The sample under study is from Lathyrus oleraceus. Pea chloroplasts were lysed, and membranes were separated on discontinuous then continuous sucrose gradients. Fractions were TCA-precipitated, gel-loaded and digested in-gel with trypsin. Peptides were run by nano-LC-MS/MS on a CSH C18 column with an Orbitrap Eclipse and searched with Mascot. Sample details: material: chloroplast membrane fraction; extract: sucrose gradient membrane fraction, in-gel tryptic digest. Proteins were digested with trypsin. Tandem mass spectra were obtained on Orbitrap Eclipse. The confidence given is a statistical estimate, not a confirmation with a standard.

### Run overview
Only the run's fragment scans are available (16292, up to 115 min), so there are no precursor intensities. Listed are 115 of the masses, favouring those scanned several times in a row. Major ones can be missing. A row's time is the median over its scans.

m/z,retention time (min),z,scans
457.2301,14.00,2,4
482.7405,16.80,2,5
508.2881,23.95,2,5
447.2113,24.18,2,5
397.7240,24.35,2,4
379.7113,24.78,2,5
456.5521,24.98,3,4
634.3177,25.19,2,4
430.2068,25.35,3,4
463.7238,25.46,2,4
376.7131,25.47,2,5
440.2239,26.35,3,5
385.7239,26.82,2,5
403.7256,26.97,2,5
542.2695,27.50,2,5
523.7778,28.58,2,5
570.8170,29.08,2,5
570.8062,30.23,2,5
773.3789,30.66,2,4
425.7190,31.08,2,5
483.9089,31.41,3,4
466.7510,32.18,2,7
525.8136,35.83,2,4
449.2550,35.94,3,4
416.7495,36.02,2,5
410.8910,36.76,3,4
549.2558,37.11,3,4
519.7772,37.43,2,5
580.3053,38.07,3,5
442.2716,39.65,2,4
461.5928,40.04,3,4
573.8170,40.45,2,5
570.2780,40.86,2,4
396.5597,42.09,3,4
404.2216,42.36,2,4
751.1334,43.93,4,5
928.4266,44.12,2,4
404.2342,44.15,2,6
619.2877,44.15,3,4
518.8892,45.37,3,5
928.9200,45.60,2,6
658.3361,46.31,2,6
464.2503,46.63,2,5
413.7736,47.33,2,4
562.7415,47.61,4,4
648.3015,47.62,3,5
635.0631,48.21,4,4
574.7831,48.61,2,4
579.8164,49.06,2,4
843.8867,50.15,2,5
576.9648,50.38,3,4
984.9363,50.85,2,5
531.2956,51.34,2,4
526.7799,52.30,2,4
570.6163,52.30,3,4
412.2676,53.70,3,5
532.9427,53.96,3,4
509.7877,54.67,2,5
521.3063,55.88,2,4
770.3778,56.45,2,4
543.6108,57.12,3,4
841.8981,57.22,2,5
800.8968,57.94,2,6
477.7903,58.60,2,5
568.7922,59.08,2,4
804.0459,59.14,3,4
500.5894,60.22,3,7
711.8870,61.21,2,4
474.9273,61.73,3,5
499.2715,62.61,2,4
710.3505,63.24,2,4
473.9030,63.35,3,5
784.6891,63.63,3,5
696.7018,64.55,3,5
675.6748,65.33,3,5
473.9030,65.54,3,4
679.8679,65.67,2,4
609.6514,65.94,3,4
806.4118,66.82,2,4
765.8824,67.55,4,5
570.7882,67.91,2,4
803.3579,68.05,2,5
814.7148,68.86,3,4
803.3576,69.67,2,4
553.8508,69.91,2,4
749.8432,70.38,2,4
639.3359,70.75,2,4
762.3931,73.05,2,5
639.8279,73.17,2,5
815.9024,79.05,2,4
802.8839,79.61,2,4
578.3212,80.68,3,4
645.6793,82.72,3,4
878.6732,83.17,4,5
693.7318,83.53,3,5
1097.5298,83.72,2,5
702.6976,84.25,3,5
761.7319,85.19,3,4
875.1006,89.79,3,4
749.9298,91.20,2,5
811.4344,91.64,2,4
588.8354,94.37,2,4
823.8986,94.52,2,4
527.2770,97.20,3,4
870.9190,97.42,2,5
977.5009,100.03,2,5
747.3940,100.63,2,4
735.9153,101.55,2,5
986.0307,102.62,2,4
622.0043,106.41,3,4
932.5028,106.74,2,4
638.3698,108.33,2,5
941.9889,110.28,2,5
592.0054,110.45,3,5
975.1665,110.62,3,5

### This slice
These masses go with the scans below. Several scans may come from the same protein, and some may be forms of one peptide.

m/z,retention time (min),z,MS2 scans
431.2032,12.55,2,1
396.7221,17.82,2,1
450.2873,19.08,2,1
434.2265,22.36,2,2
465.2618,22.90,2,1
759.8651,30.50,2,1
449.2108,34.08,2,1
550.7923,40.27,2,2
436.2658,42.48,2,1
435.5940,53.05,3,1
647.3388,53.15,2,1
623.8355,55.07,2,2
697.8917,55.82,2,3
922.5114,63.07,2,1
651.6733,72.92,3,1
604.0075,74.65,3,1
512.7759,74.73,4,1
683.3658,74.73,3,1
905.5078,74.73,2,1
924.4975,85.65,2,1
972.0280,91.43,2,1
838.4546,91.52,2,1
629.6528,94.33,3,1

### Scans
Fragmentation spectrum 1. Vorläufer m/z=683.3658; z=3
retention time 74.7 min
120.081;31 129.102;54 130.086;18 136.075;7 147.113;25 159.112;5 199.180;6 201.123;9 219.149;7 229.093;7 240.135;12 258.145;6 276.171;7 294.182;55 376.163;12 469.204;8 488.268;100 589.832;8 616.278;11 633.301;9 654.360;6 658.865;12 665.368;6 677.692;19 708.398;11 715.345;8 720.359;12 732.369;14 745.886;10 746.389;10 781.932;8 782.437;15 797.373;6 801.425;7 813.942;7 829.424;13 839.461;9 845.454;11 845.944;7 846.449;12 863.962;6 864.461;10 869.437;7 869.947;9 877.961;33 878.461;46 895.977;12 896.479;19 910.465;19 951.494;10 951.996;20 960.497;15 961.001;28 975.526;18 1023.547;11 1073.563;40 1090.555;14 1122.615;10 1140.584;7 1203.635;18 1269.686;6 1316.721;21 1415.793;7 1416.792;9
Proposed sequence: KENNFVILDVRPEAEFK
Estimated confidence: near certain
Source protein: Rhodanese domain-containing protein (KIW84_052314, A0A9D4WPK6)
Identified fragments:
120.081;31 [immonium F] 129.102;54 [y1-H2O] 130.086;18 [y1-NH3] 136.075;7 [unknown] 147.113;25 [y1] 159.112;5 [unknown] 199.180;6 [unknown] 201.123;9 [unknown] 219.149;7 [unknown] 229.093;7 [int NN] 240.135;12 [b2-H2O] 258.145;6 [b2] 276.171;7 [y2-H2O] 294.182;55 [y2] 376.163;12 [int NNF] 469.204;8 [b4-NH3] 488.268;100 [y8^2] 589.832;8 [unknown] 616.278;11 [b5-NH3] 633.301;9 [b5] 654.360;6 [unknown] 658.865;12 [y11^2] 665.368;6 [unknown] 677.692;19 [p-NH3^3] 708.398;11 [y12^2] 715.345;8 [b6-NH3] 720.359;12 [y6] 732.369;14 [b6] 745.886;10 [unknown] 746.389;10 [unknown] 781.932;8 [y13^2] 782.437;15 [unknown] 797.373;6 [unknown] 801.425;7 [unknown] 813.942;7 [unknown] 829.424;13 [unknown] 839.461;9 [unknown] 845.454;11 [b7] 845.944;7 [unknown] 846.449;12 [unknown] 863.962;6 [unknown] 864.461;10 [unknown] 869.437;7 [b15-NH3^2] 869.947;9 [b15-NH3^2 M+1] 877.961;33 [b15^2] 878.461;46 [b15^2 M+1] 895.977;12 [y15^2] 896.479;19 [y15^2 M+1] 910.465;19 [unknown] 951.494;10 [b16^2] 951.996;20 [b16^2 M+1] 960.497;15 [y16^2] 961.001;28 [y16^2 M+1] 975.526;18 [y8] 1023.547;11 [unknown] 1073.563;40 [b9] 1090.555;14 [y9] 1122.615;10 [unknown] 1140.584;7 [unknown] 1203.635;18 [y10] 1269.686;6 [unknown] 1316.721;21 [y11] 1415.793;7 [y12] 1416.792;9 [y12 M+1]

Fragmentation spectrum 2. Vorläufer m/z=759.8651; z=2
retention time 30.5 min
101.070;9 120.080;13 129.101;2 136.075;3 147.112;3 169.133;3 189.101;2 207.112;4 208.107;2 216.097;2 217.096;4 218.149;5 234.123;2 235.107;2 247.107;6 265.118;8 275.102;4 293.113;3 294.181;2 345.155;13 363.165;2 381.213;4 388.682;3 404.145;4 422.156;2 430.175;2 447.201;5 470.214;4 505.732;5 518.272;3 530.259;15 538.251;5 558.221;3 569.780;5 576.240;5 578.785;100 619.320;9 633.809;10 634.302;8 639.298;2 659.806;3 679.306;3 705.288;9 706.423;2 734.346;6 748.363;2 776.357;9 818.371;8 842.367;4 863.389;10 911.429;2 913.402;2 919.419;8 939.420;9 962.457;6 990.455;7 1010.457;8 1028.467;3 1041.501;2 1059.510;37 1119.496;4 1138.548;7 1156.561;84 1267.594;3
Proposed sequence: FSQPPVEDTHYAK
Estimated confidence: near certain
Source protein: SAM domain-containing protein (KIW84_052208, A0A9D4WM32)
Identified fragments:
101.070;9 [immonium Q] 120.080;13 [immonium F] 129.101;2 [y1-H2O] 136.075;3 [immonium Y] 147.112;3 [y1] 169.133;3 [unknown] 189.101;2 [unknown] 207.112;4 [a2] 208.107;2 [unknown] 216.097;2 [int SQ] 217.096;4 [b2-H2O] 218.149;5 [y2] 234.123;2 [unknown] 235.107;2 [b2] 247.107;6 [unknown] 265.118;8 [unknown] 275.102;4 [unknown] 293.113;3 [unknown] 294.181;2 [int PPV] 345.155;13 [b3-H2O] 363.165;2 [b3] 381.213;4 [y3] 388.682;3 [unknown] 404.145;4 [unknown] 422.156;2 [unknown] 430.175;2 [unknown] 447.201;5 [unknown] 470.214;4 [unknown] 505.732;5 [unknown] 518.272;3 [y4] 530.259;15 [y9^2] 538.251;5 [int PPVED] 558.221;3 [unknown] 569.780;5 [y10-H2O^2] 576.240;5 [unknown] 578.785;100 [y10^2] 619.320;9 [y5] 633.809;10 [y11-H2O^2] 634.302;8 [y11-NH3^2] 639.298;2 [int PPVEDT] 659.806;3 [unknown] 679.306;3 [int PVEDTH] 705.288;9 [unknown] 706.423;2 [unknown] 734.346;6 [y6] 748.363;2 [unknown] 776.357;9 [unknown] 818.371;8 [unknown] 842.367;4 [unknown] 863.389;10 [y7] 911.429;2 [unknown] 913.402;2 [unknown] 919.419;8 [unknown] 939.420;9 [unknown] 962.457;6 [y8] 990.455;7 [unknown] 1010.457;8 [unknown] 1028.467;3 [unknown] 1041.501;2 [y9-H2O] 1059.510;37 [y9] 1119.496;4 [unknown] 1138.548;7 [y10-H2O] 1156.561;84 [y10] 1267.594;3 [y11-NH3]

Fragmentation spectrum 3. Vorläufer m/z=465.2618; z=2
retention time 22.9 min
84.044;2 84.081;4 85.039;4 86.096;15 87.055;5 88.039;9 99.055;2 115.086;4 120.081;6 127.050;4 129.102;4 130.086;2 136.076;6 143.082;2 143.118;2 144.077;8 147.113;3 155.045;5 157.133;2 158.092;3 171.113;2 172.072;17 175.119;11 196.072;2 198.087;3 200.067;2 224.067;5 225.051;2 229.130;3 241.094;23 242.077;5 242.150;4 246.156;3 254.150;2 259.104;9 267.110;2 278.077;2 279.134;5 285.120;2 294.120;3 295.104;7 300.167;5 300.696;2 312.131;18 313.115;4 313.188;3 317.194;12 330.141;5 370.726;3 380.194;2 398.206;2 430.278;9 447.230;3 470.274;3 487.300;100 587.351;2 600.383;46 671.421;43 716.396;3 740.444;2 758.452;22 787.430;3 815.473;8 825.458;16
Proposed sequence: NGSAIGIAAR
Estimated confidence: near certain
Source protein: Uncharacterized protein (KIW84_050406, A0A9D5AC14)
Identified fragments:
84.044;2 [unknown] 84.081;4 [unknown] 85.039;4 [unknown] 86.096;15 [immonium L/I] 87.055;5 [a1] 88.039;9 [unknown] 99.055;2 [unknown] 115.086;4 [int AA-CO] 120.081;6 [unknown] 127.050;4 [unknown] 129.102;4 [unknown] 130.086;2 [unknown] 136.076;6 [unknown] 143.082;2 [int AA] 143.118;2 [int IG-CO] 144.077;8 [a2] 147.113;3 [unknown] 155.045;5 [b2-NH3] 157.133;2 [unknown] 158.092;3 [y1-NH3] 171.113;2 [int IG] 172.072;17 [b2] 175.119;11 [y1] 196.072;2 [unknown] 198.087;3 [unknown] 200.067;2 [unknown] 224.067;5 [unknown] 225.051;2 [unknown] 229.130;3 [y2-NH3] 241.094;23 [b3-H2O] 242.077;5 [b3-NH3] 242.150;4 [int AIG] 246.156;3 [y2] 254.150;2 [unknown] 259.104;9 [b3] 267.110;2 [unknown] 278.077;2 [unknown] 279.134;5 [unknown] 285.120;2 [unknown] 294.120;3 [unknown] 295.104;7 [unknown] 300.167;5 [y3-NH3] 300.696;2 [y6^2] 312.131;18 [b4-H2O] 313.115;4 [b4-NH3] 313.188;3 [int GIAA] 317.194;12 [y3] 330.141;5 [b4] 370.726;3 [y8-H2O^2] 380.194;2 [unknown] 398.206;2 [unknown] 430.278;9 [y4] 447.230;3 [unknown] 470.274;3 [y5-NH3] 487.300;100 [y5] 587.351;2 [unknown] 600.383;46 [y6] 671.421;43 [y7] 716.396;3 [unknown] 740.444;2 [y8-H2O] 758.452;22 [y8] 787.430;3 [unknown] 815.473;8 [y9] 825.458;16 [unknown]

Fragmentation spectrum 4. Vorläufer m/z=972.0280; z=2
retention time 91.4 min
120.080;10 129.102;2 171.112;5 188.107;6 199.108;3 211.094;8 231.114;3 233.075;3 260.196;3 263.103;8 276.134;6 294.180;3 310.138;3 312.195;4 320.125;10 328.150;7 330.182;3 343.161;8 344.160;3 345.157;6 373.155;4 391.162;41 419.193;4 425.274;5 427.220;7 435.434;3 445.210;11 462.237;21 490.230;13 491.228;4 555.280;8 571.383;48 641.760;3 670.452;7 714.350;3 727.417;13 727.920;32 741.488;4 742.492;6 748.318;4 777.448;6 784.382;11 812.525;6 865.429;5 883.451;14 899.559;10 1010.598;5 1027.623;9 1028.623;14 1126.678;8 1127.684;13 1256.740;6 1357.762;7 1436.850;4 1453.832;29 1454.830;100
Proposed sequence: AGFDVPTEVQSAAVPTILK
Estimated confidence: near certain
Source protein: RNA helicase (KIW84_010368, A0A9D4YJW1)
Identified fragments:
120.080;10 [immonium F] 129.102;2 [y1-H2O] 171.112;5 [unknown] 188.107;6 [unknown] 199.108;3 [unknown] 211.094;8 [unknown] 231.114;3 [unknown] 233.075;3 [unknown] 260.196;3 [y2] 263.103;8 [unknown] 276.134;6 [b3] 294.180;3 [int PTI-H2O] 310.138;3 [int PTE-H2O] 312.195;4 [int PTI] 320.125;10 [int GFD] 328.150;7 [int PTE] 330.182;3 [unknown] 343.161;8 [unknown] 344.160;3 [unknown] 345.157;6 [unknown] 373.155;4 [b4-H2O] 391.162;41 [b4] 419.193;4 [int GFDV] 425.274;5 [int PTIL] 427.220;7 [int VPTE] 435.434;3 [unknown] 445.210;11 [unknown] 462.237;21 [a5] 490.230;13 [b5] 491.228;4 [unknown] 555.280;8 [int PTEVQ] 571.383;48 [y5] 641.760;3 [unknown] 670.452;7 [y6] 714.350;3 [unknown] 727.417;13 [y14^2] 727.920;32 [unknown] 741.488;4 [y7] 742.492;6 [unknown] 748.318;4 [unknown] 777.448;6 [unknown] 784.382;11 [unknown] 812.525;6 [y8] 865.429;5 [unknown] 883.451;14 [unknown] 899.559;10 [y9] 1010.598;5 [y10-NH3] 1027.623;9 [y10] 1028.623;14 [unknown] 1126.678;8 [y11] 1127.684;13 [unknown] 1256.740;6 [unknown] 1357.762;7 [unknown] 1436.850;4 [unknown] 1453.832;29 [y14] 1454.830;100 [unknown]

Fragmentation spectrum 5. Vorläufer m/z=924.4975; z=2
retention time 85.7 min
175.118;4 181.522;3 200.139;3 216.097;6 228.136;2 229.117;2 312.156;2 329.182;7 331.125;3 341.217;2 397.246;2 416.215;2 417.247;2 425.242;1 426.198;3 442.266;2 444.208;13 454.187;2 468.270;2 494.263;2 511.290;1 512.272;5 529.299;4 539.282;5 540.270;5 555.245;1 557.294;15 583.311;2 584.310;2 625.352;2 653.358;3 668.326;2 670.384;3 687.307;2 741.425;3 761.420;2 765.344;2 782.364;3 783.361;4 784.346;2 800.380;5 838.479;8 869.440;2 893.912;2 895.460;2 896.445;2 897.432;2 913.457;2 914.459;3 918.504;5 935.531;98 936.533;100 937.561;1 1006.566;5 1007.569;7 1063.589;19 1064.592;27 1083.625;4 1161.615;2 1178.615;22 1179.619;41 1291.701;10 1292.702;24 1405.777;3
Proposed sequence: LDTNLIDGAPPPNILER
Estimated confidence: near certain
Source protein: Uncharacterized protein (KIW84_043268, A0A9D5AUG2)
Identified fragments:
175.118;4 [y1] 181.522;3 [unknown] 200.139;3 [int NL-CO] 216.097;6 [int TN] 228.136;2 [int NL] 229.117;2 [b2] 312.156;2 [b3-H2O] 329.182;7 [int TNL] 331.125;3 [int DTN] 341.217;2 [int NLI] 397.246;2 [unknown] 416.215;2 [a4] 417.247;2 [y3] 425.242;1 [unknown] 426.198;3 [b4-H2O] 442.266;2 [int TNLI] 444.208;13 [b4] 454.187;2 [unknown] 468.270;2 [y8^2] 494.263;2 [unknown] 511.290;1 [unknown] 512.272;5 [unknown] 529.299;4 [a5] 539.282;5 [b5-H2O] 540.270;5 [b5-NH3] 555.245;1 [unknown] 557.294;15 [b5] 583.311;2 [unknown] 584.310;2 [unknown] 625.352;2 [unknown] 653.358;3 [unknown] 668.326;2 [unknown] 670.384;3 [b6] 687.307;2 [unknown] 741.425;3 [y6] 761.420;2 [unknown] 765.344;2 [unknown] 782.364;3 [unknown] 783.361;4 [unknown] 784.346;2 [unknown] 800.380;5 [unknown] 838.479;8 [y7] 869.440;2 [unknown] 893.912;2 [unknown] 895.460;2 [b9-H2O] 896.445;2 [unknown] 897.432;2 [unknown] 913.457;2 [b9] 914.459;3 [b9 M+1] 918.504;5 [y8-NH3] 935.531;98 [y8] 936.533;100 [y8 M+1] 937.561;1 [unknown] 1006.566;5 [y9] 1007.569;7 [unknown] 1063.589;19 [y10] 1064.592;27 [unknown] 1083.625;4 [unknown] 1161.615;2 [unknown] 1178.615;22 [y11] 1179.619;41 [unknown] 1291.701;10 [y12] 1292.702;24 [unknown] 1405.777;3 [unknown]

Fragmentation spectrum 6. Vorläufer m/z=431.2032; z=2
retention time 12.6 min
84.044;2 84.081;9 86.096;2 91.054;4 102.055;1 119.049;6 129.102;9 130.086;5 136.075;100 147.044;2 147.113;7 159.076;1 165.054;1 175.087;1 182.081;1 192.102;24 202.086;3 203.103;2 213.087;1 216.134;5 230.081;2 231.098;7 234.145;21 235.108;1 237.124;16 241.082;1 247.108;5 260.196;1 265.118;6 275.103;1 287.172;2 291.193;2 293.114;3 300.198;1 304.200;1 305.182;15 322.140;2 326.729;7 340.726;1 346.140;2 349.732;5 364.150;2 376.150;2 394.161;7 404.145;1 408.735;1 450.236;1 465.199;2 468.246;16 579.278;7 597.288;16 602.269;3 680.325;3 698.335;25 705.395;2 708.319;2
Proposed sequence: YTEYASK
Estimated confidence: near certain
Source protein: Protein-S-isoprenylcysteine O-methyltransferase (KIW84_044580, A0A9D4XKX7)
Identified fragments:
84.044;2 [immonium E-H2O] 84.081;9 [immonium K-NH3] 86.096;2 [unknown] 91.054;4 [unknown] 102.055;1 [immonium E] 119.049;6 [unknown] 129.102;9 [y1-H2O] 130.086;5 [y1-NH3] 136.075;100 [immonium Y] 147.044;2 [unknown] 147.113;7 [y1] 159.076;1 [int AS] 165.054;1 [unknown] 175.087;1 [unknown] 182.081;1 [unknown] 192.102;24 [unknown] 202.086;3 [unknown] 203.103;2 [int TE-CO] 213.087;1 [int TE-H2O] 216.134;5 [y2-H2O] 230.081;2 [unknown] 231.098;7 [int TE] 234.145;21 [y2] 235.108;1 [int YA] 237.124;16 [a2] 241.082;1 [unknown] 247.108;5 [b2-H2O] 260.196;1 [unknown] 265.118;6 [b2] 275.103;1 [int EY-H2O] 287.172;2 [y3-H2O] 291.193;2 [unknown] 293.114;3 [int EY] 300.198;1 [unknown] 304.200;1 [unknown] 305.182;15 [y3] 322.140;2 [int YAS] 326.729;7 [unknown] 340.726;1 [unknown] 346.140;2 [int EYA-H2O] 349.732;5 [unknown] 364.150;2 [int EYA] 376.150;2 [b3-H2O] 394.161;7 [b3] 404.145;1 [unknown] 408.735;1 [unknown] 450.236;1 [y4-H2O] 465.199;2 [int TEYA] 468.246;16 [y4] 579.278;7 [y5-H2O] 597.288;16 [y5] 602.269;3 [unknown] 680.325;3 [y6-H2O] 698.335;25 [y6] 705.395;2 [unknown] 708.319;2 [unknown]

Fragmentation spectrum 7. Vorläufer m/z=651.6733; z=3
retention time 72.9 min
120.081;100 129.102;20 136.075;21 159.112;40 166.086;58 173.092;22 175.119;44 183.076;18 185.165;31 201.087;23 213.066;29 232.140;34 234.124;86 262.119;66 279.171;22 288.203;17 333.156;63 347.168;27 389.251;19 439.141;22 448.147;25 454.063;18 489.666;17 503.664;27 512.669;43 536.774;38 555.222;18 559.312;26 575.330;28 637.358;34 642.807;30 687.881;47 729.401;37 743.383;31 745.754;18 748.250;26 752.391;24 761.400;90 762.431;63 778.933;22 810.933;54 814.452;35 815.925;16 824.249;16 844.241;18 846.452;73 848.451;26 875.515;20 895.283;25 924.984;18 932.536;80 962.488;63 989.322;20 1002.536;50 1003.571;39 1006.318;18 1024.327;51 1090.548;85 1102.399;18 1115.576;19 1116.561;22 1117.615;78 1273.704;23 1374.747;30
Proposed sequence: NFAVM[Oxidation]TGVNAGISC[Carbamidomethyl]VLKR
Estimated confidence: near certain
Source protein: SAM domain-containing protein (KIW84_052208, A0A9D4WM32)
Identified fragments:
120.081;100 [immonium F] 129.102;20 [unknown] 136.075;21 [unknown] 159.112;40 [unknown] 166.086;58 [unknown] 173.092;22 [unknown] 175.119;44 [y1] 183.076;18 [unknown] 185.165;31 [unknown] 201.087;23 [unknown] 213.066;29 [unknown] 232.140;34 [unknown] 234.124;86 [a2] 262.119;66 [b2] 279.171;22 [unknown] 288.203;17 [unknown] 333.156;63 [b3] 347.168;27 [unknown] 389.251;19 [unknown] 439.141;22 [unknown] 448.147;25 [unknown] 454.063;18 [unknown] 489.666;17 [unknown] 503.664;27 [unknown] 512.669;43 [unknown] 536.774;38 [unknown] 555.222;18 [unknown] 559.312;26 [y10^2] 575.330;28 [unknown] 637.358;34 [y12^2] 642.807;30 [unknown] 687.881;47 [y13^2] 729.401;37 [y14-CH4SO^2] 743.383;31 [unknown] 745.754;18 [unknown] 748.250;26 [unknown] 752.391;24 [y14-H2O^2] 761.400;90 [y14^2] 762.431;63 [y6] 778.933;22 [y15-CH4SO^2] 810.933;54 [y15^2] 814.452;35 [y16-CH4SO^2] 815.925;16 [unknown] 824.249;16 [unknown] 844.241;18 [unknown] 846.452;73 [y16^2] 848.451;26 [unknown] 875.515;20 [y7] 895.283;25 [unknown] 924.984;18 [unknown] 932.536;80 [y8] 962.488;63 [unknown] 989.322;20 [unknown] 1002.536;50 [unknown] 1003.571;39 [y9] 1006.318;18 [unknown] 1024.327;51 [unknown] 1090.548;85 [unknown] 1102.399;18 [unknown] 1115.576;19 [unknown] 1116.561;22 [unknown] 1117.615;78 [y10] 1273.704;23 [y12] 1374.747;30 [y13]

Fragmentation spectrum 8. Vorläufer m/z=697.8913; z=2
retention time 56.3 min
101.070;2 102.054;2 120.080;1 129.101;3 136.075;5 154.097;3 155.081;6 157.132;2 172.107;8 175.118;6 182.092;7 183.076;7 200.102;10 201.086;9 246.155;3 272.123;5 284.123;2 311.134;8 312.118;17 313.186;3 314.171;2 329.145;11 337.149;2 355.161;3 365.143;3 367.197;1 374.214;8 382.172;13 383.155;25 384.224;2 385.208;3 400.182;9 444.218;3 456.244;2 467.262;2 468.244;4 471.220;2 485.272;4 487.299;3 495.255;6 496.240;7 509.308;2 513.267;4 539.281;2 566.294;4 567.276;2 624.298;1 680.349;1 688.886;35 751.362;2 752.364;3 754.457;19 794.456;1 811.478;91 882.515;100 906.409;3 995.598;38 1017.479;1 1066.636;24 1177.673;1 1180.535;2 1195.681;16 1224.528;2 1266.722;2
Proposed sequence: QAQ[Deamidated]ALAGGPLIQAR
Estimated confidence: near certain
Source protein: SAM domain-containing protein (KIW84_052208, A0A9D4WM32)
Identified fragments:
101.070;2 [a1] 102.054;2 [unknown] 120.080;1 [unknown] 129.101;3 [unknown] 136.075;5 [unknown] 154.097;3 [unknown] 155.081;6 [int GP] 157.132;2 [unknown] 172.107;8 [a2] 175.118;6 [y1] 182.092;7 [b2-H2O] 183.076;7 [b2-NH3] 200.102;10 [b2] 201.086;9 [int AQ[Deamidated]] 246.155;3 [y2] 272.123;5 [int AQ[Deamidated]A] 284.123;2 [unknown] 311.134;8 [b3-H2O] 312.118;17 [b3-NH3] 313.186;3 [int IQA] 314.171;2 [int Q[Deamidated]AL] 329.145;11 [b3] 337.149;2 [unknown] 355.161;3 [unknown] 365.143;3 [unknown] 367.197;1 [unknown] 374.214;8 [y3] 382.172;13 [b4-H2O] 383.155;25 [b4-NH3] 384.224;2 [unknown] 385.208;3 [int AQ[Deamidated]AL] 400.182;9 [b4] 444.218;3 [unknown] 456.244;2 [unknown] 467.262;2 [unknown] 468.244;4 [unknown] 471.220;2 [unknown] 485.272;4 [a5] 487.299;3 [y4] 495.255;6 [b5-H2O] 496.240;7 [b5-NH3] 509.308;2 [unknown] 513.267;4 [b5] 539.281;2 [unknown] 566.294;4 [b6-H2O] 567.276;2 [b6-NH3] 624.298;1 [b7-NH3] 680.349;1 [unknown] 688.886;35 [p-H2O^2] 751.362;2 [unknown] 752.364;3 [unknown] 754.457;19 [y7] 794.456;1 [y8-NH3] 811.478;91 [y8] 882.515;100 [y9] 906.409;3 [unknown] 995.598;38 [y10] 1017.479;1 [unknown] 1066.636;24 [y11] 1177.673;1 [unknown] 1180.535;2 [unknown] 1195.681;16 [y12] 1224.528;2 [unknown] 1266.722;2 [y13]

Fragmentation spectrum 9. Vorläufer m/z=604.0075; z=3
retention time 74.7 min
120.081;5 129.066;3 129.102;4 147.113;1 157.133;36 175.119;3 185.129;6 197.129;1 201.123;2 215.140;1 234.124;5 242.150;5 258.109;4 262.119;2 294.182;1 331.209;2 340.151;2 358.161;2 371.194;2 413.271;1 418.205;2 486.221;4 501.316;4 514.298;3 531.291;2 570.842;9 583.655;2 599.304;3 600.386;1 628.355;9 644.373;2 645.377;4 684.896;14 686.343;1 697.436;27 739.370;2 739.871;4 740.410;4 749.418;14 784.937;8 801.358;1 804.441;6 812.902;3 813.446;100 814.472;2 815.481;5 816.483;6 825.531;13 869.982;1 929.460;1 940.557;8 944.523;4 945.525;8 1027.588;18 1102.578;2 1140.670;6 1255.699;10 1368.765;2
Proposed sequence: AIGAELDLSDKPVGLGVR
Estimated confidence: near certain
Source protein: Glutaredoxin-dependent peroxiredoxin (KIW84_031438, A0A9D5AXF8)
Identified fragments:
120.081;5 [unknown] 129.066;3 [int GA] 129.102;4 [unknown] 147.113;1 [unknown] 157.133;36 [a2] 175.119;3 [y1] 185.129;6 [b2] 197.129;1 [int PV] 201.123;2 [int LS] 215.140;1 [unknown] 234.124;5 [unknown] 242.150;5 [b3] 258.109;4 [int GAE] 262.119;2 [unknown] 294.182;1 [unknown] 331.209;2 [y3] 340.151;2 [int ELD-H2O] 358.161;2 [int ELD] 371.194;2 [int IGAE] 413.271;1 [y8^2] 418.205;2 [unknown] 486.221;4 [unknown] 501.316;4 [y5] 514.298;3 [y10^2] 531.291;2 [unknown] 570.842;9 [y11^2] 583.655;2 [unknown] 599.304;3 [unknown] 600.386;1 [y6] 628.355;9 [y12^2] 644.373;2 [unknown] 645.377;4 [unknown] 684.896;14 [y13^2] 686.343;1 [unknown] 697.436;27 [y7] 739.370;2 [unknown] 739.871;4 [unknown] 740.410;4 [b15^2] 749.418;14 [y14^2] 784.937;8 [y15^2] 801.358;1 [unknown] 804.441;6 [y16-H2O^2] 812.902;3 [unknown] 813.446;100 [y16^2] 814.472;2 [unknown] 815.481;5 [unknown] 816.483;6 [unknown] 825.531;13 [y8] 869.982;1 [y17^2] 929.460;1 [unknown] 940.557;8 [y9] 944.523;4 [unknown] 945.525;8 [unknown] 1027.588;18 [y10] 1102.578;2 [unknown] 1140.670;6 [y11] 1255.699;10 [y12] 1368.765;2 [unknown]

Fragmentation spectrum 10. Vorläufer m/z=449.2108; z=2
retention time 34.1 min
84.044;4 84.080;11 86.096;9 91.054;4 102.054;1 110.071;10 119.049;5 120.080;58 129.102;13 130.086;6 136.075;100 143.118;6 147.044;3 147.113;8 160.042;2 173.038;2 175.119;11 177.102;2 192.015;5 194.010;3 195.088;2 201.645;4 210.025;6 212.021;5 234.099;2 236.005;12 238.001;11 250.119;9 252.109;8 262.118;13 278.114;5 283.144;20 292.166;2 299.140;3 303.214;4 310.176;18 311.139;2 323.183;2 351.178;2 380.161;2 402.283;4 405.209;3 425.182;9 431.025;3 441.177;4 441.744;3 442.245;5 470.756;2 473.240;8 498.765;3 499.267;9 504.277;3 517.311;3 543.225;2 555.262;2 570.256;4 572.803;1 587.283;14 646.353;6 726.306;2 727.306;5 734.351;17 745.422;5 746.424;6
Proposed sequence: unassigned

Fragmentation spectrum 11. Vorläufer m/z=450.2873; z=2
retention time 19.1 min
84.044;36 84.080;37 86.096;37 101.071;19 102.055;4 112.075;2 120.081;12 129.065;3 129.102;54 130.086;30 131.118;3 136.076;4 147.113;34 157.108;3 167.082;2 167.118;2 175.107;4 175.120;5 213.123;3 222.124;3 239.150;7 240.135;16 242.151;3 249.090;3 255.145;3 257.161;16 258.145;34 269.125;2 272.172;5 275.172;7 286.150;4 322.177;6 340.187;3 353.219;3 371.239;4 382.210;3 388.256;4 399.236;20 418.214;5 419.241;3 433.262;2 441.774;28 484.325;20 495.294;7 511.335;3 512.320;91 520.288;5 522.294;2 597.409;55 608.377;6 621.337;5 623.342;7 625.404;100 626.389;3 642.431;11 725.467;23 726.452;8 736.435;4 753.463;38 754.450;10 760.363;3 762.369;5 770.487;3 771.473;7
Proposed sequence: RELLLQK
Estimated confidence: near certain
Source protein: Rhodanese domain-containing protein (KIW84_052314, A0A9D4WPK6)
Identified fragments:
84.044;36 [immonium E-H2O] 84.080;37 [immonium K-NH3] 86.096;37 [immonium L/I] 101.071;19 [immonium Q] 102.055;4 [immonium E] 112.075;2 [unknown] 120.081;12 [unknown] 129.065;3 [unknown] 129.102;54 [y1-H2O] 130.086;30 [y1-NH3] 131.118;3 [unknown] 136.076;4 [unknown] 147.113;34 [y1] 157.108;3 [unknown] 167.082;2 [unknown] 167.118;2 [unknown] 175.107;4 [unknown] 175.120;5 [unknown] 213.123;3 [unknown] 222.124;3 [unknown] 239.150;7 [unknown] 240.135;16 [unknown] 242.151;3 [int LQ] 249.090;3 [unknown] 255.145;3 [unknown] 257.161;16 [y2-H2O] 258.145;34 [y2-NH3] 269.125;2 [b2-NH3] 272.172;5 [unknown] 275.172;7 [y2] 286.150;4 [b2] 322.177;6 [unknown] 340.187;3 [unknown] 353.219;3 [unknown] 371.239;4 [a3] 382.210;3 [b3-NH3] 388.256;4 [y3] 399.236;20 [b3] 418.214;5 [unknown] 419.241;3 [unknown] 433.262;2 [unknown] 441.774;28 [p-NH3^2] 484.325;20 [a4] 495.294;7 [b4-NH3] 511.335;3 [unknown] 512.320;91 [b4] 520.288;5 [unknown] 522.294;2 [unknown] 597.409;55 [a5] 608.377;6 [b5-NH3] 621.337;5 [unknown] 623.342;7 [unknown] 625.404;100 [b5] 626.389;3 [unknown] 642.431;11 [unknown] 725.467;23 [a6] 726.452;8 [unknown] 736.435;4 [b6-NH3] 753.463;38 [b6] 754.450;10 [unknown] 760.363;3 [unknown] 762.369;5 [unknown] 770.487;3 [unknown] 771.473;7 [unknown]

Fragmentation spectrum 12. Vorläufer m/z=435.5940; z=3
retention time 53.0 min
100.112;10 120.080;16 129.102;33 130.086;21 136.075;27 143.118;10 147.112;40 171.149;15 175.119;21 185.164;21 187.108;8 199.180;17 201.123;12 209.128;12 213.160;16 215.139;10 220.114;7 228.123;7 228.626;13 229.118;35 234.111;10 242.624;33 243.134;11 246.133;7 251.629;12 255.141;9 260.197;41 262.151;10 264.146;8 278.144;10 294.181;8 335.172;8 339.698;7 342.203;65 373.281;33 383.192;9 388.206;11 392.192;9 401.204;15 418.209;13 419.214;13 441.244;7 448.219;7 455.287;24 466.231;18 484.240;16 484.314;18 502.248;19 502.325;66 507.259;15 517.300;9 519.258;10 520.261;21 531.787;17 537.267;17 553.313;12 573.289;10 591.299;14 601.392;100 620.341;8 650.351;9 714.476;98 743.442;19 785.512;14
Proposed sequence: no confident match

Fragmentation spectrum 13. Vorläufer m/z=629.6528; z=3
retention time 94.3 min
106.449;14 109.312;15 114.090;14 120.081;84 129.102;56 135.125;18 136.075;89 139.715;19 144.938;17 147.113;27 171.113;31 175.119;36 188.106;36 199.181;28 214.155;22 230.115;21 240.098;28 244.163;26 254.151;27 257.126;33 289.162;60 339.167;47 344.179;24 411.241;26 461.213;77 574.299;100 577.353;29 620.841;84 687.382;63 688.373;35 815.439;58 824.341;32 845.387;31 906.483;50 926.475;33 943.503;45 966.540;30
Proposed sequence: no reliable match

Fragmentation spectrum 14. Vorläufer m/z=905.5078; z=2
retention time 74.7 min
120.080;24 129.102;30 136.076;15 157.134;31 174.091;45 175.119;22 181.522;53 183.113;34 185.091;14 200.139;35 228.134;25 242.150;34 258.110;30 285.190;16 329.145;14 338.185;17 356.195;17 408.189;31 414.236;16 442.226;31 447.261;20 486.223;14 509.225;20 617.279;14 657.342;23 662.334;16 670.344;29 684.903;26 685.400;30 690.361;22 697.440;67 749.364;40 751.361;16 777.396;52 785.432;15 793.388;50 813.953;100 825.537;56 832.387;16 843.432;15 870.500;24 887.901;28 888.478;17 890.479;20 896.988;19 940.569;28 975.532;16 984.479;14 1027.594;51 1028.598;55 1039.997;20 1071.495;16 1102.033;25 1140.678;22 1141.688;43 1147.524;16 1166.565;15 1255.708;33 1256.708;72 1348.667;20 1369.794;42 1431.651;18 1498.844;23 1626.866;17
Same neutral mass as scan 9, in a different charge state and at about the same time. Recurring here: scan 9's y1, y7, y8, y9, y10, y11, y12 and y13^2.
Proposed sequence: AIGAELDLSDKPVGLGVR
Estimated confidence: near certain
Source protein: Glutaredoxin-dependent peroxiredoxin (KIW84_031438, A0A9D5AXF8)
Identified fragments:
120.080;24 [unknown] 129.102;30 [unknown] 136.076;15 [unknown] 157.134;31 [a2] 174.091;45 [unknown] 175.119;22 [y1] 181.522;53 [unknown] 183.113;34 [unknown] 185.091;14 [unknown] 200.139;35 [unknown] 228.134;25 [int GLG] 242.150;34 [b3] 258.110;30 [int GAE] 285.190;16 [unknown] 329.145;14 [unknown] 338.185;17 [unknown] 356.195;17 [unknown] 408.189;31 [unknown] 414.236;16 [a5] 442.226;31 [b5] 447.261;20 [unknown] 486.223;14 [unknown] 509.225;20 [unknown] 617.279;14 [unknown] 657.342;23 [unknown] 662.334;16 [unknown] 670.344;29 [b7] 684.903;26 [y13^2] 685.400;30 [y13^2 M+1] 690.361;22 [unknown] 697.440;67 [y7] 749.364;40 [unknown] 751.361;16 [unknown] 777.396;52 [unknown] 785.432;15 [unknown] 793.388;50 [unknown] 813.953;100 [unknown] 825.537;56 [y8] 832.387;16 [unknown] 843.432;15 [unknown] 870.500;24 [unknown] 887.901;28 [unknown] 888.478;17 [unknown] 890.479;20 [unknown] 896.988;19 [p-NH3^2] 940.569;28 [y9] 975.532;16 [unknown] 984.479;14 [unknown] 1027.594;51 [y10] 1028.598;55 [y10 M+1] 1039.997;20 [unknown] 1071.495;16 [unknown] 1102.033;25 [unknown] 1140.678;22 [y11] 1141.688;43 [unknown] 1147.524;16 [unknown] 1166.565;15 [unknown] 1255.708;33 [y12] 1256.708;72 [unknown] 1348.667;20 [unknown] 1369.794;42 [unknown] 1431.651;18 [unknown] 1498.844;23 [unknown] 1626.866;17 [unknown]

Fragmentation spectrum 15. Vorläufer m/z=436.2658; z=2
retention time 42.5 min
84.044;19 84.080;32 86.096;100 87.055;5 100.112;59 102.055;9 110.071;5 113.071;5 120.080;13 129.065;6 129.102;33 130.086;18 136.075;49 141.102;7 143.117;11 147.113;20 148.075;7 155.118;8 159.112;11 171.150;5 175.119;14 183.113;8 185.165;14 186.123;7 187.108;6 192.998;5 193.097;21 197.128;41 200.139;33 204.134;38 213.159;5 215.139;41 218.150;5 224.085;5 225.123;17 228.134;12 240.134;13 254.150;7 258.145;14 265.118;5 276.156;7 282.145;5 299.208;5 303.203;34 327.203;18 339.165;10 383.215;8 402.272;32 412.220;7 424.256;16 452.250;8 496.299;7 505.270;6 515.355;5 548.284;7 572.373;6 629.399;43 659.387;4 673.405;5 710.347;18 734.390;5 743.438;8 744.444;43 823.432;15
Proposed sequence: ELGGIVVGK
Estimated confidence: near certain
Source protein: Glutamyl-tRNA(Gln) amidotransferase subunit A, chloroplastic/mitochondrial (GATA, A0A9D4WUS3)
Identified fragments:
84.044;19 [immonium E-H2O] 84.080;32 [immonium K-NH3] 86.096;100 [immonium L/I] 87.055;5 [unknown] 100.112;59 [unknown] 102.055;9 [a1] 110.071;5 [unknown] 113.071;5 [unknown] 120.080;13 [unknown] 129.065;6 [unknown] 129.102;33 [y1-H2O] 130.086;18 [y1-NH3] 136.075;49 [unknown] 141.102;7 [unknown] 143.117;11 [unknown] 147.113;20 [y1] 148.075;7 [unknown] 155.118;8 [unknown] 159.112;11 [unknown] 171.150;5 [unknown] 175.119;14 [unknown] 183.113;8 [unknown] 185.165;14 [unknown] 186.123;7 [y2-H2O] 187.108;6 [y2-NH3] 192.998;5 [unknown] 193.097;21 [unknown] 197.128;41 [unknown] 200.139;33 [unknown] 204.134;38 [y2] 213.159;5 [unknown] 215.139;41 [a2] 218.150;5 [unknown] 224.085;5 [unknown] 225.123;17 [b2-H2O] 228.134;12 [int LGG] 240.134;13 [unknown] 254.150;7 [unknown] 258.145;14 [unknown] 265.118;5 [unknown] 276.156;7 [unknown] 282.145;5 [b3-H2O] 299.208;5 [unknown] 303.203;34 [y3] 327.203;18 [int GGIV] 339.165;10 [b4-H2O] 383.215;8 [unknown] 402.272;32 [y4] 412.220;7 [unknown] 424.256;16 [unknown] 452.250;8 [b5-H2O] 496.299;7 [unknown] 505.270;6 [unknown] 515.355;5 [y5] 548.284;7 [unknown] 572.373;6 [y6] 629.399;43 [y7] 659.387;4 [unknown] 673.405;5 [unknown] 710.347;18 [unknown] 734.390;5 [unknown] 743.438;8 [unknown] 744.444;43 [unknown] 823.432;15 [unknown]

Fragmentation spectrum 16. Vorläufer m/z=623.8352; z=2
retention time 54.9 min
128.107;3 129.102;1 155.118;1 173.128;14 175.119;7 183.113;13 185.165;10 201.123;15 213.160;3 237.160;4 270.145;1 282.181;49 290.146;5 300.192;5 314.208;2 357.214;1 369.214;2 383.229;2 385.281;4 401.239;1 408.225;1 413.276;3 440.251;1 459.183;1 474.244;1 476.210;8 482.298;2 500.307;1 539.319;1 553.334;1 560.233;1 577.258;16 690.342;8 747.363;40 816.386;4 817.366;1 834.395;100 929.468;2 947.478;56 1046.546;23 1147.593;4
Proposed sequence: VTVISGLTGEDR
Estimated confidence: near certain
Source protein: YdbS-like PH domain-containing protein (KIW84_023603, A0A9D4YDE2)
Identified fragments:
128.107;3 [unknown] 129.102;1 [unknown] 155.118;1 [unknown] 173.128;14 [a2] 175.119;7 [y1] 183.113;13 [b2-H2O] 185.165;10 [int VI-CO] 201.123;15 [b2] 213.160;3 [int VI] 237.160;4 [unknown] 270.145;1 [unknown] 282.181;49 [b3-H2O] 290.146;5 [y2] 300.192;5 [b3] 314.208;2 [int TVI] 357.214;1 [int VISG] 369.214;2 [unknown] 383.229;2 [unknown] 385.281;4 [a4] 401.239;1 [int TVIS] 408.225;1 [unknown] 413.276;3 [b4] 440.251;1 [unknown] 459.183;1 [y4-NH3] 474.244;1 [y9^2] 476.210;8 [y4] 482.298;2 [b5-H2O] 500.307;1 [b5] 539.319;1 [b6-H2O] 553.334;1 [unknown] 560.233;1 [y5-NH3] 577.258;16 [y5] 690.342;8 [y6] 747.363;40 [y7] 816.386;4 [y8-H2O] 817.366;1 [y8-NH3] 834.395;100 [y8] 929.468;2 [y9-H2O] 947.478;56 [y9] 1046.546;23 [y10] 1147.593;4 [y11]

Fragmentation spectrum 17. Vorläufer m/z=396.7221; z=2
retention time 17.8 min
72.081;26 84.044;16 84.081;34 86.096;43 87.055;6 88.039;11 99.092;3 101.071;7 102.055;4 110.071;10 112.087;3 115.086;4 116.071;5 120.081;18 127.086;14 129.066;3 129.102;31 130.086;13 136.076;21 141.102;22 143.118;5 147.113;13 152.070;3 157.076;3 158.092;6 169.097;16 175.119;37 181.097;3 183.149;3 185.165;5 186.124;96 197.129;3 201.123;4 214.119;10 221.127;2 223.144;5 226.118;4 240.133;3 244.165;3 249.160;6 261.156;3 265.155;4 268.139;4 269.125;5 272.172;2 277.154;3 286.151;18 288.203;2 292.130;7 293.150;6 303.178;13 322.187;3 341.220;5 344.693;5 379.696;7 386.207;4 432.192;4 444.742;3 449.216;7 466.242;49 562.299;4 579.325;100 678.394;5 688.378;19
Proposed sequence: no confident match

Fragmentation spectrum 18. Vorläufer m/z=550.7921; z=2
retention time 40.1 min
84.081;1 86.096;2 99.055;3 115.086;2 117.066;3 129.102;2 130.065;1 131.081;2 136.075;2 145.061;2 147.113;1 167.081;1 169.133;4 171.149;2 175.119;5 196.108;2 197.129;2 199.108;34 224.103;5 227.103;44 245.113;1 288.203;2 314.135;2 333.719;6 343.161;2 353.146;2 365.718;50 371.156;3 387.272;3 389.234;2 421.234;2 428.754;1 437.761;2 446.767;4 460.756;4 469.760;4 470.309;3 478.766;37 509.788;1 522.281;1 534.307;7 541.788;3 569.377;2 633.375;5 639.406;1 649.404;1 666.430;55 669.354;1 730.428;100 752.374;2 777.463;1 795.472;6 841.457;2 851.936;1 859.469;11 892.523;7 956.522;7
Proposed sequence: GSPEPVM[Oxidation]VLR
Estimated confidence: near certain
Source protein: Chlorophyll a-b binding protein, chloroplastic (KIW84_013739, A0A9D5BL80)
Identified fragments:
84.081;1 [unknown] 86.096;2 [immonium L/I] 99.055;3 [unknown] 115.086;2 [unknown] 117.066;3 [a2] 129.102;2 [unknown] 130.065;1 [unknown] 131.081;2 [unknown] 136.075;2 [unknown] 145.061;2 [b2] 147.113;1 [unknown] 167.081;1 [unknown] 169.133;4 [int PV-CO] 171.149;2 [unknown] 175.119;5 [y1] 196.108;2 [unknown] 197.129;2 [int PV] 199.108;34 [int PE-CO] 224.103;5 [b3-H2O] 227.103;44 [int PE] 245.113;1 [unknown] 288.203;2 [y2] 314.135;2 [int SPE] 333.719;6 [y6-CH4SO^2] 343.161;2 [a4] 353.146;2 [b4-H2O] 365.718;50 [y6^2] 371.156;3 [b4] 387.272;3 [y3] 389.234;2 [unknown] 421.234;2 [y7-H2O^2] 428.754;1 [unknown] 437.761;2 [unknown] 446.767;4 [y8-CH4SO^2] 460.756;4 [unknown] 469.760;4 [y8-H2O^2] 470.309;3 [y4-CH4SO] 478.766;37 [y8^2] 509.788;1 [unknown] 522.281;1 [y9^2] 534.307;7 [y4] 541.788;3 [p-H2O^2] 569.377;2 [y5-CH4SO] 633.375;5 [y5] 639.406;1 [unknown] 649.404;1 [unknown] 666.430;55 [y6-CH4SO] 669.354;1 [unknown] 730.428;100 [y6] 752.374;2 [unknown] 777.463;1 [unknown] 795.472;6 [y7-CH4SO] 841.457;2 [y7-H2O] 851.936;1 [unknown] 859.469;11 [y7] 892.523;7 [y8-CH4SO] 956.522;7 [y8]

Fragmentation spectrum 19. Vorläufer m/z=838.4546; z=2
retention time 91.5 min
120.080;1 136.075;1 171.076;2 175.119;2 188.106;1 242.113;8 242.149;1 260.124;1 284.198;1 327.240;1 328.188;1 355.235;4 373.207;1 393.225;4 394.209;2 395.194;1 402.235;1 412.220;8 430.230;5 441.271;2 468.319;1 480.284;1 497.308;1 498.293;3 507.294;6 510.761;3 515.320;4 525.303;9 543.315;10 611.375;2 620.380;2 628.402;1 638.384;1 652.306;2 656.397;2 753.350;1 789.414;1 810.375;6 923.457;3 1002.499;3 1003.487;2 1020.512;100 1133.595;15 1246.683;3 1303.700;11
Proposed sequence: STALGLIPLGTGSDFAR
Estimated confidence: near certain
Source protein: Sphingoid long-chain bases kinase 2 (KIW84_033489, A0A9D4XY78)
Identified fragments:
120.080;1 [immonium F] 136.075;1 [unknown] 171.076;2 [b2-H2O] 175.119;2 [y1] 188.106;1 [unknown] 242.113;8 [b3-H2O] 242.149;1 [int ALG] 260.124;1 [b3] 284.198;1 [int LGL] 327.240;1 [unknown] 328.188;1 [unknown] 355.235;4 [int ALGL] 373.207;1 [b4] 393.225;4 [y3] 394.209;2 [unknown] 395.194;1 [unknown] 402.235;1 [a5] 412.220;8 [b5-H2O] 430.230;5 [b5] 441.271;2 [unknown] 468.319;1 [unknown] 480.284;1 [unknown] 497.308;1 [unknown] 498.293;3 [unknown] 507.294;6 [unknown] 510.761;3 [y10^2] 515.320;4 [a6] 525.303;9 [b6-H2O] 543.315;10 [b6] 611.375;2 [unknown] 620.380;2 [unknown] 628.402;1 [a7] 638.384;1 [b7-H2O] 652.306;2 [y6] 656.397;2 [b7] 753.350;1 [y7] 789.414;1 [unknown] 810.375;6 [y8] 923.457;3 [y9] 1002.499;3 [y10-H2O] 1003.487;2 [y10-NH3] 1020.512;100 [y10] 1133.595;15 [y11] 1246.683;3 [y12] 1303.700;11 [y13]

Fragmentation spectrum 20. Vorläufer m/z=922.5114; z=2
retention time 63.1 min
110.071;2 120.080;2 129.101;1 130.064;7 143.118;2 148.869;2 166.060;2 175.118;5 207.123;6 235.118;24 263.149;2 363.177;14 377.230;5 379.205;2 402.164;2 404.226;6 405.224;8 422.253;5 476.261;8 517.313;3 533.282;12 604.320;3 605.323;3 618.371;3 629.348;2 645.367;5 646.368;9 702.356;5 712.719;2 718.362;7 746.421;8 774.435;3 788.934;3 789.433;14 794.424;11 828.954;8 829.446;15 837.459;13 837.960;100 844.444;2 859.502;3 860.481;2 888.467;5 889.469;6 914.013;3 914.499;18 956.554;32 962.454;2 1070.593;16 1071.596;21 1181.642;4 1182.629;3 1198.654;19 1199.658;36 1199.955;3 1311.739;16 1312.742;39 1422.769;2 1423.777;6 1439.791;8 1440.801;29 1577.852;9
Proposed sequence: GLPHQIQNPITQIQTR
Estimated confidence: near certain
Source protein: SAM domain-containing protein (KIW84_052208, A0A9D4WM32)
Identified fragments:
110.071;2 [immonium H] 120.080;2 [unknown] 129.101;1 [unknown] 130.064;7 [unknown] 143.118;2 [a2] 148.869;2 [unknown] 166.060;2 [unknown] 175.118;5 [y1] 207.123;6 [int PH-CO] 235.118;24 [int PH] 263.149;2 [unknown] 363.177;14 [int PHQ] 377.230;5 [a4] 379.205;2 [unknown] 402.164;2 [unknown] 404.226;6 [y3] 405.224;8 [b4] 422.253;5 [unknown] 476.261;8 [int LPHQ] 517.313;3 [y4] 533.282;12 [b5] 604.320;3 [int PHQIQ] 605.323;3 [unknown] 618.371;3 [a6] 629.348;2 [b6-NH3] 645.367;5 [y5] 646.368;9 [b6] 702.356;5 [unknown] 712.719;2 [unknown] 718.362;7 [int PHQIQN] 746.421;8 [y6] 774.435;3 [b7] 788.934;3 [y13^2] 789.433;14 [unknown] 794.424;11 [unknown] 828.954;8 [y14-NH3^2] 829.446;15 [unknown] 837.459;13 [y14^2] 837.960;100 [unknown] 844.444;2 [unknown] 859.502;3 [y7] 860.481;2 [a8] 888.467;5 [b8] 889.469;6 [unknown] 914.013;3 [unknown] 914.499;18 [unknown] 956.554;32 [y8] 962.454;2 [unknown] 1070.593;16 [y9] 1071.596;21 [unknown] 1181.642;4 [b11-H2O] 1182.629;3 [b11-NH3] 1198.654;19 [y10] 1199.658;36 [b11] 1199.955;3 [unknown] 1311.739;16 [y11] 1312.742;39 [unknown] 1422.769;2 [b13-H2O] 1423.777;6 [b13-NH3] 1439.791;8 [y12] 1440.801;29 [b13] 1577.852;9 [unknown]

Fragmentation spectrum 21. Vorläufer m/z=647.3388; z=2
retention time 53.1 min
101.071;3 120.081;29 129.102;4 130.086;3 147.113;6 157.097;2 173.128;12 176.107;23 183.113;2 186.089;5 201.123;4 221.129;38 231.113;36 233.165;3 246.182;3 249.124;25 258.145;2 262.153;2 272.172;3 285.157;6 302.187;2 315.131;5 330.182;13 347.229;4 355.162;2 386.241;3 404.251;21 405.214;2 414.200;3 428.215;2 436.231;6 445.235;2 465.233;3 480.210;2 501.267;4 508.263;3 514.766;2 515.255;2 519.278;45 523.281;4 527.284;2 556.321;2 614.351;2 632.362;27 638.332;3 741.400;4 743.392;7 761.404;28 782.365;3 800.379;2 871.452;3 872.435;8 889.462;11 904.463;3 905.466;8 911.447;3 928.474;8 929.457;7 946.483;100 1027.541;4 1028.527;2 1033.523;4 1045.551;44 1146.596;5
Proposed sequence: no peptide assigned

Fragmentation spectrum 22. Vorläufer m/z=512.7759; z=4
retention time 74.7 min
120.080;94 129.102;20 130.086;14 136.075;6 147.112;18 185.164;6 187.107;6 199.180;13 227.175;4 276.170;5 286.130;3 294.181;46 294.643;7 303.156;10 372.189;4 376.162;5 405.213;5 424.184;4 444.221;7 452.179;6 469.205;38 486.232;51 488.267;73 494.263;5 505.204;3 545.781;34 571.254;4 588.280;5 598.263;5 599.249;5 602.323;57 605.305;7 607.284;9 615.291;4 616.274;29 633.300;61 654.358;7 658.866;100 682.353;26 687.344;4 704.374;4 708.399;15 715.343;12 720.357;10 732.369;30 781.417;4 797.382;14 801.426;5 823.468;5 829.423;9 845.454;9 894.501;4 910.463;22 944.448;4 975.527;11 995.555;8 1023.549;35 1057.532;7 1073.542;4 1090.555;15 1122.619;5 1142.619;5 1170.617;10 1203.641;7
Same neutral mass as scan 1, at another charge and at about the same time. The peaks in common include scan 1's y2, y6, y8, y8^2, y9, y10, y11^2 and y12^2.
Proposed sequence: KENNFVILDVRPEAEFK
Estimated confidence: near certain
Source protein: Rhodanese domain-containing protein (KIW84_052314, A0A9D4WPK6)
Identified fragments:
120.080;94 [immonium F] 129.102;20 [y1-H2O] 130.086;14 [y1-NH3] 136.075;6 [unknown] 147.112;18 [y1] 185.164;6 [unknown] 187.107;6 [unknown] 199.180;13 [int IL-CO] 227.175;4 [int IL] 276.170;5 [y2-H2O] 286.130;3 [unknown] 294.181;46 [y2] 294.643;7 [unknown] 303.156;10 [unknown] 372.189;4 [b3] 376.162;5 [int NNF] 405.213;5 [y3-H2O] 424.184;4 [unknown] 444.221;7 [unknown] 452.179;6 [unknown] 469.205;38 [b4-NH3] 486.232;51 [b4] 488.267;73 [y8^2] 494.263;5 [y4] 505.204;3 [int ENNF] 545.781;34 [y9^2] 571.254;4 [unknown] 588.280;5 [unknown] 598.263;5 [unknown] 599.249;5 [unknown] 602.323;57 [y10^2] 605.305;7 [a5] 607.284;9 [unknown] 615.291;4 [b5-H2O] 616.274;29 [b5-NH3] 633.300;61 [b5] 654.358;7 [unknown] 658.866;100 [y11^2] 682.353;26 [unknown] 687.344;4 [unknown] 704.374;4 [a6] 708.399;15 [y12^2] 715.343;12 [b6-NH3] 720.357;10 [y6] 732.369;30 [b6] 781.417;4 [unknown] 797.382;14 [unknown] 801.426;5 [unknown] 823.468;5 [unknown] 829.423;9 [unknown] 845.454;9 [b7] 894.501;4 [unknown] 910.463;22 [unknown] 944.448;4 [unknown] 975.527;11 [y8] 995.555;8 [unknown] 1023.549;35 [unknown] 1057.532;7 [unknown] 1073.542;4 [unknown] 1090.555;15 [y9] 1122.619;5 [unknown] 1142.619;5 [unknown] 1170.617;10 [unknown] 1203.641;7 [y10]

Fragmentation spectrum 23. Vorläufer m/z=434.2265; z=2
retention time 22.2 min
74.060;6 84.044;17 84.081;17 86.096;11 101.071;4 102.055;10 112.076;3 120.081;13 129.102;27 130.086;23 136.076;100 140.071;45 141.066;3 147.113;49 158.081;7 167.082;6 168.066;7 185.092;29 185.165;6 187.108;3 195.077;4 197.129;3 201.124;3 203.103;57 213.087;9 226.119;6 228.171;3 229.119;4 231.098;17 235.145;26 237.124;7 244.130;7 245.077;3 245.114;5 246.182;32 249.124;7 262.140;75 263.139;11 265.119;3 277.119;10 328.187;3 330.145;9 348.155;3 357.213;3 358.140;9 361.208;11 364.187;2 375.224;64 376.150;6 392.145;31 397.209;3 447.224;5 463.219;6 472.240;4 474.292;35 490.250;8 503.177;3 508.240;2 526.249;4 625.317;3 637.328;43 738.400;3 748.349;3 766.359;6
Proposed sequence: ETYVIDK
Estimated confidence: near certain
Source protein: Peroxiredoxin Q, chloroplastic (KIW84_040684, A0A9D5AKE0)
Identified fragments:
74.060;6 [immonium T] 84.044;17 [immonium E-H2O] 84.081;17 [immonium K-NH3] 86.096;11 [immonium L/I] 101.071;4 [unknown] 102.055;10 [a1] 112.076;3 [unknown] 120.081;13 [unknown] 129.102;27 [y1-H2O] 130.086;23 [y1-NH3] 136.076;100 [immonium Y] 140.071;45 [unknown] 141.066;3 [unknown] 147.113;49 [y1] 158.081;7 [unknown] 167.082;6 [unknown] 168.066;7 [unknown] 185.092;29 [unknown] 185.165;6 [unknown] 187.108;3 [unknown] 195.077;4 [unknown] 197.129;3 [unknown] 201.124;3 [int ID-CO] 203.103;57 [a2] 213.087;9 [b2-H2O] 226.119;6 [unknown] 228.171;3 [unknown] 229.119;4 [int ID] 231.098;17 [b2] 235.145;26 [int YV-CO] 237.124;7 [int TY-CO] 244.130;7 [y2-H2O] 245.077;3 [unknown] 245.114;5 [y2-NH3] 246.182;32 [unknown] 249.124;7 [unknown] 262.140;75 [y2] 263.139;11 [int YV] 265.119;3 [int TY] 277.119;10 [unknown] 328.187;3 [int VID] 330.145;9 [unknown] 348.155;3 [unknown] 357.213;3 [y3-H2O] 358.140;9 [unknown] 361.208;11 [unknown] 364.187;2 [int TYV] 375.224;64 [y3] 376.150;6 [b3-H2O] 392.145;31 [unknown] 397.209;3 [unknown] 447.224;5 [unknown] 463.219;6 [unknown] 472.240;4 [unknown] 474.292;35 [y4] 490.250;8 [unknown] 503.177;3 [unknown] 508.240;2 [unknown] 526.249;4 [unknown] 625.317;3 [unknown] 637.328;43 [unknown] 738.400;3 [y6] 748.349;3 [unknown] 766.359;6 [unknown]

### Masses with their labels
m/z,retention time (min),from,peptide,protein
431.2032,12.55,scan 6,YTEYASK,Protein-S-isoprenylcysteine O-methyltransferase (A0A9D4XKX7)
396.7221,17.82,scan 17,not assigned,-
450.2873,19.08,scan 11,RELLLQK,Rhodanese domain-containing protein (A0A9D4WPK6)
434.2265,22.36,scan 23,ETYVIDK,"Peroxiredoxin Q, chloroplastic (A0A9D5AKE0)"
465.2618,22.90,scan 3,NGSAIGIAAR,Uncharacterized protein (A0A9D5AC14)
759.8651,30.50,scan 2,FSQPPVEDTHYAK,SAM domain-containing protein (A0A9D4WM32)
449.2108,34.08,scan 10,not assigned,-
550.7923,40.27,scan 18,GSPEPVM[Oxidation]VLR,"Chlorophyll a-b binding protein, chloroplastic (A0A9D5BL80)"
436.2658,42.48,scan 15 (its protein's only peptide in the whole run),ELGGIVVGK,GATA (rests on one peptide)
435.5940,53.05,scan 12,not assigned,-
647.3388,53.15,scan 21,not assigned,-
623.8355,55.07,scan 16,VTVISGLTGEDR,YdbS-like PH domain-containing protein (A0A9D4YDE2)
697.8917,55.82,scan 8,QAQ[Deamidated]ALAGGPLIQAR,SAM domain-containing protein (A0A9D4WM32)
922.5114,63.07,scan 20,GLPHQIQNPITQIQTR,SAM domain-containing protein (A0A9D4WM32)
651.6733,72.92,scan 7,NFAVM[Oxidation]TGVNAGISC[Carbamidomethyl]VLKR,SAM domain-containing protein (A0A9D4WM32)
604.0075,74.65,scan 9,AIGAELDLSDKPVGLGVR,Glutaredoxin-dependent peroxiredoxin (A0A9D5AXF8)
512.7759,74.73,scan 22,KENNFVILDVRPEAEFK,Rhodanese domain-containing protein (A0A9D4WPK6)
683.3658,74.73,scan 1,KENNFVILDVRPEAEFK,Rhodanese domain-containing protein (A0A9D4WPK6)
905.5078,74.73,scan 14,AIGAELDLSDKPVGLGVR,Glutaredoxin-dependent peroxiredoxin (A0A9D5AXF8)
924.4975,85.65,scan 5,LDTNLIDGAPPPNILER,Uncharacterized protein (A0A9D5AUG2)
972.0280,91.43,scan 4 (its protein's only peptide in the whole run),AGFDVPTEVQSAAVPTILK,RNA helicase (A0A9D4YJW1) (rests on one peptide)
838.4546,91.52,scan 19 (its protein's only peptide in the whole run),STALGLIPLGTGSDFAR,Sphingoid long-chain bases kinase 2 (A0A9D4XY78) (rests on one peptide)
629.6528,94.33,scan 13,not assigned,-

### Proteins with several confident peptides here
- Scans 1, 11 and 22: 2 peptides of Rhodanese domain-containing protein (KIW84_052314, A0A9D4WPK6). These scans cover residues 78-84 and 99-115 of its 234 residues.
- Scans 2, 7, 8 and 20: 4 peptides of SAM domain-containing protein (KIW84_052208, A0A9D4WM32). These scans cover residues 17-32, 100-131 and 189-201 of its 270 residues.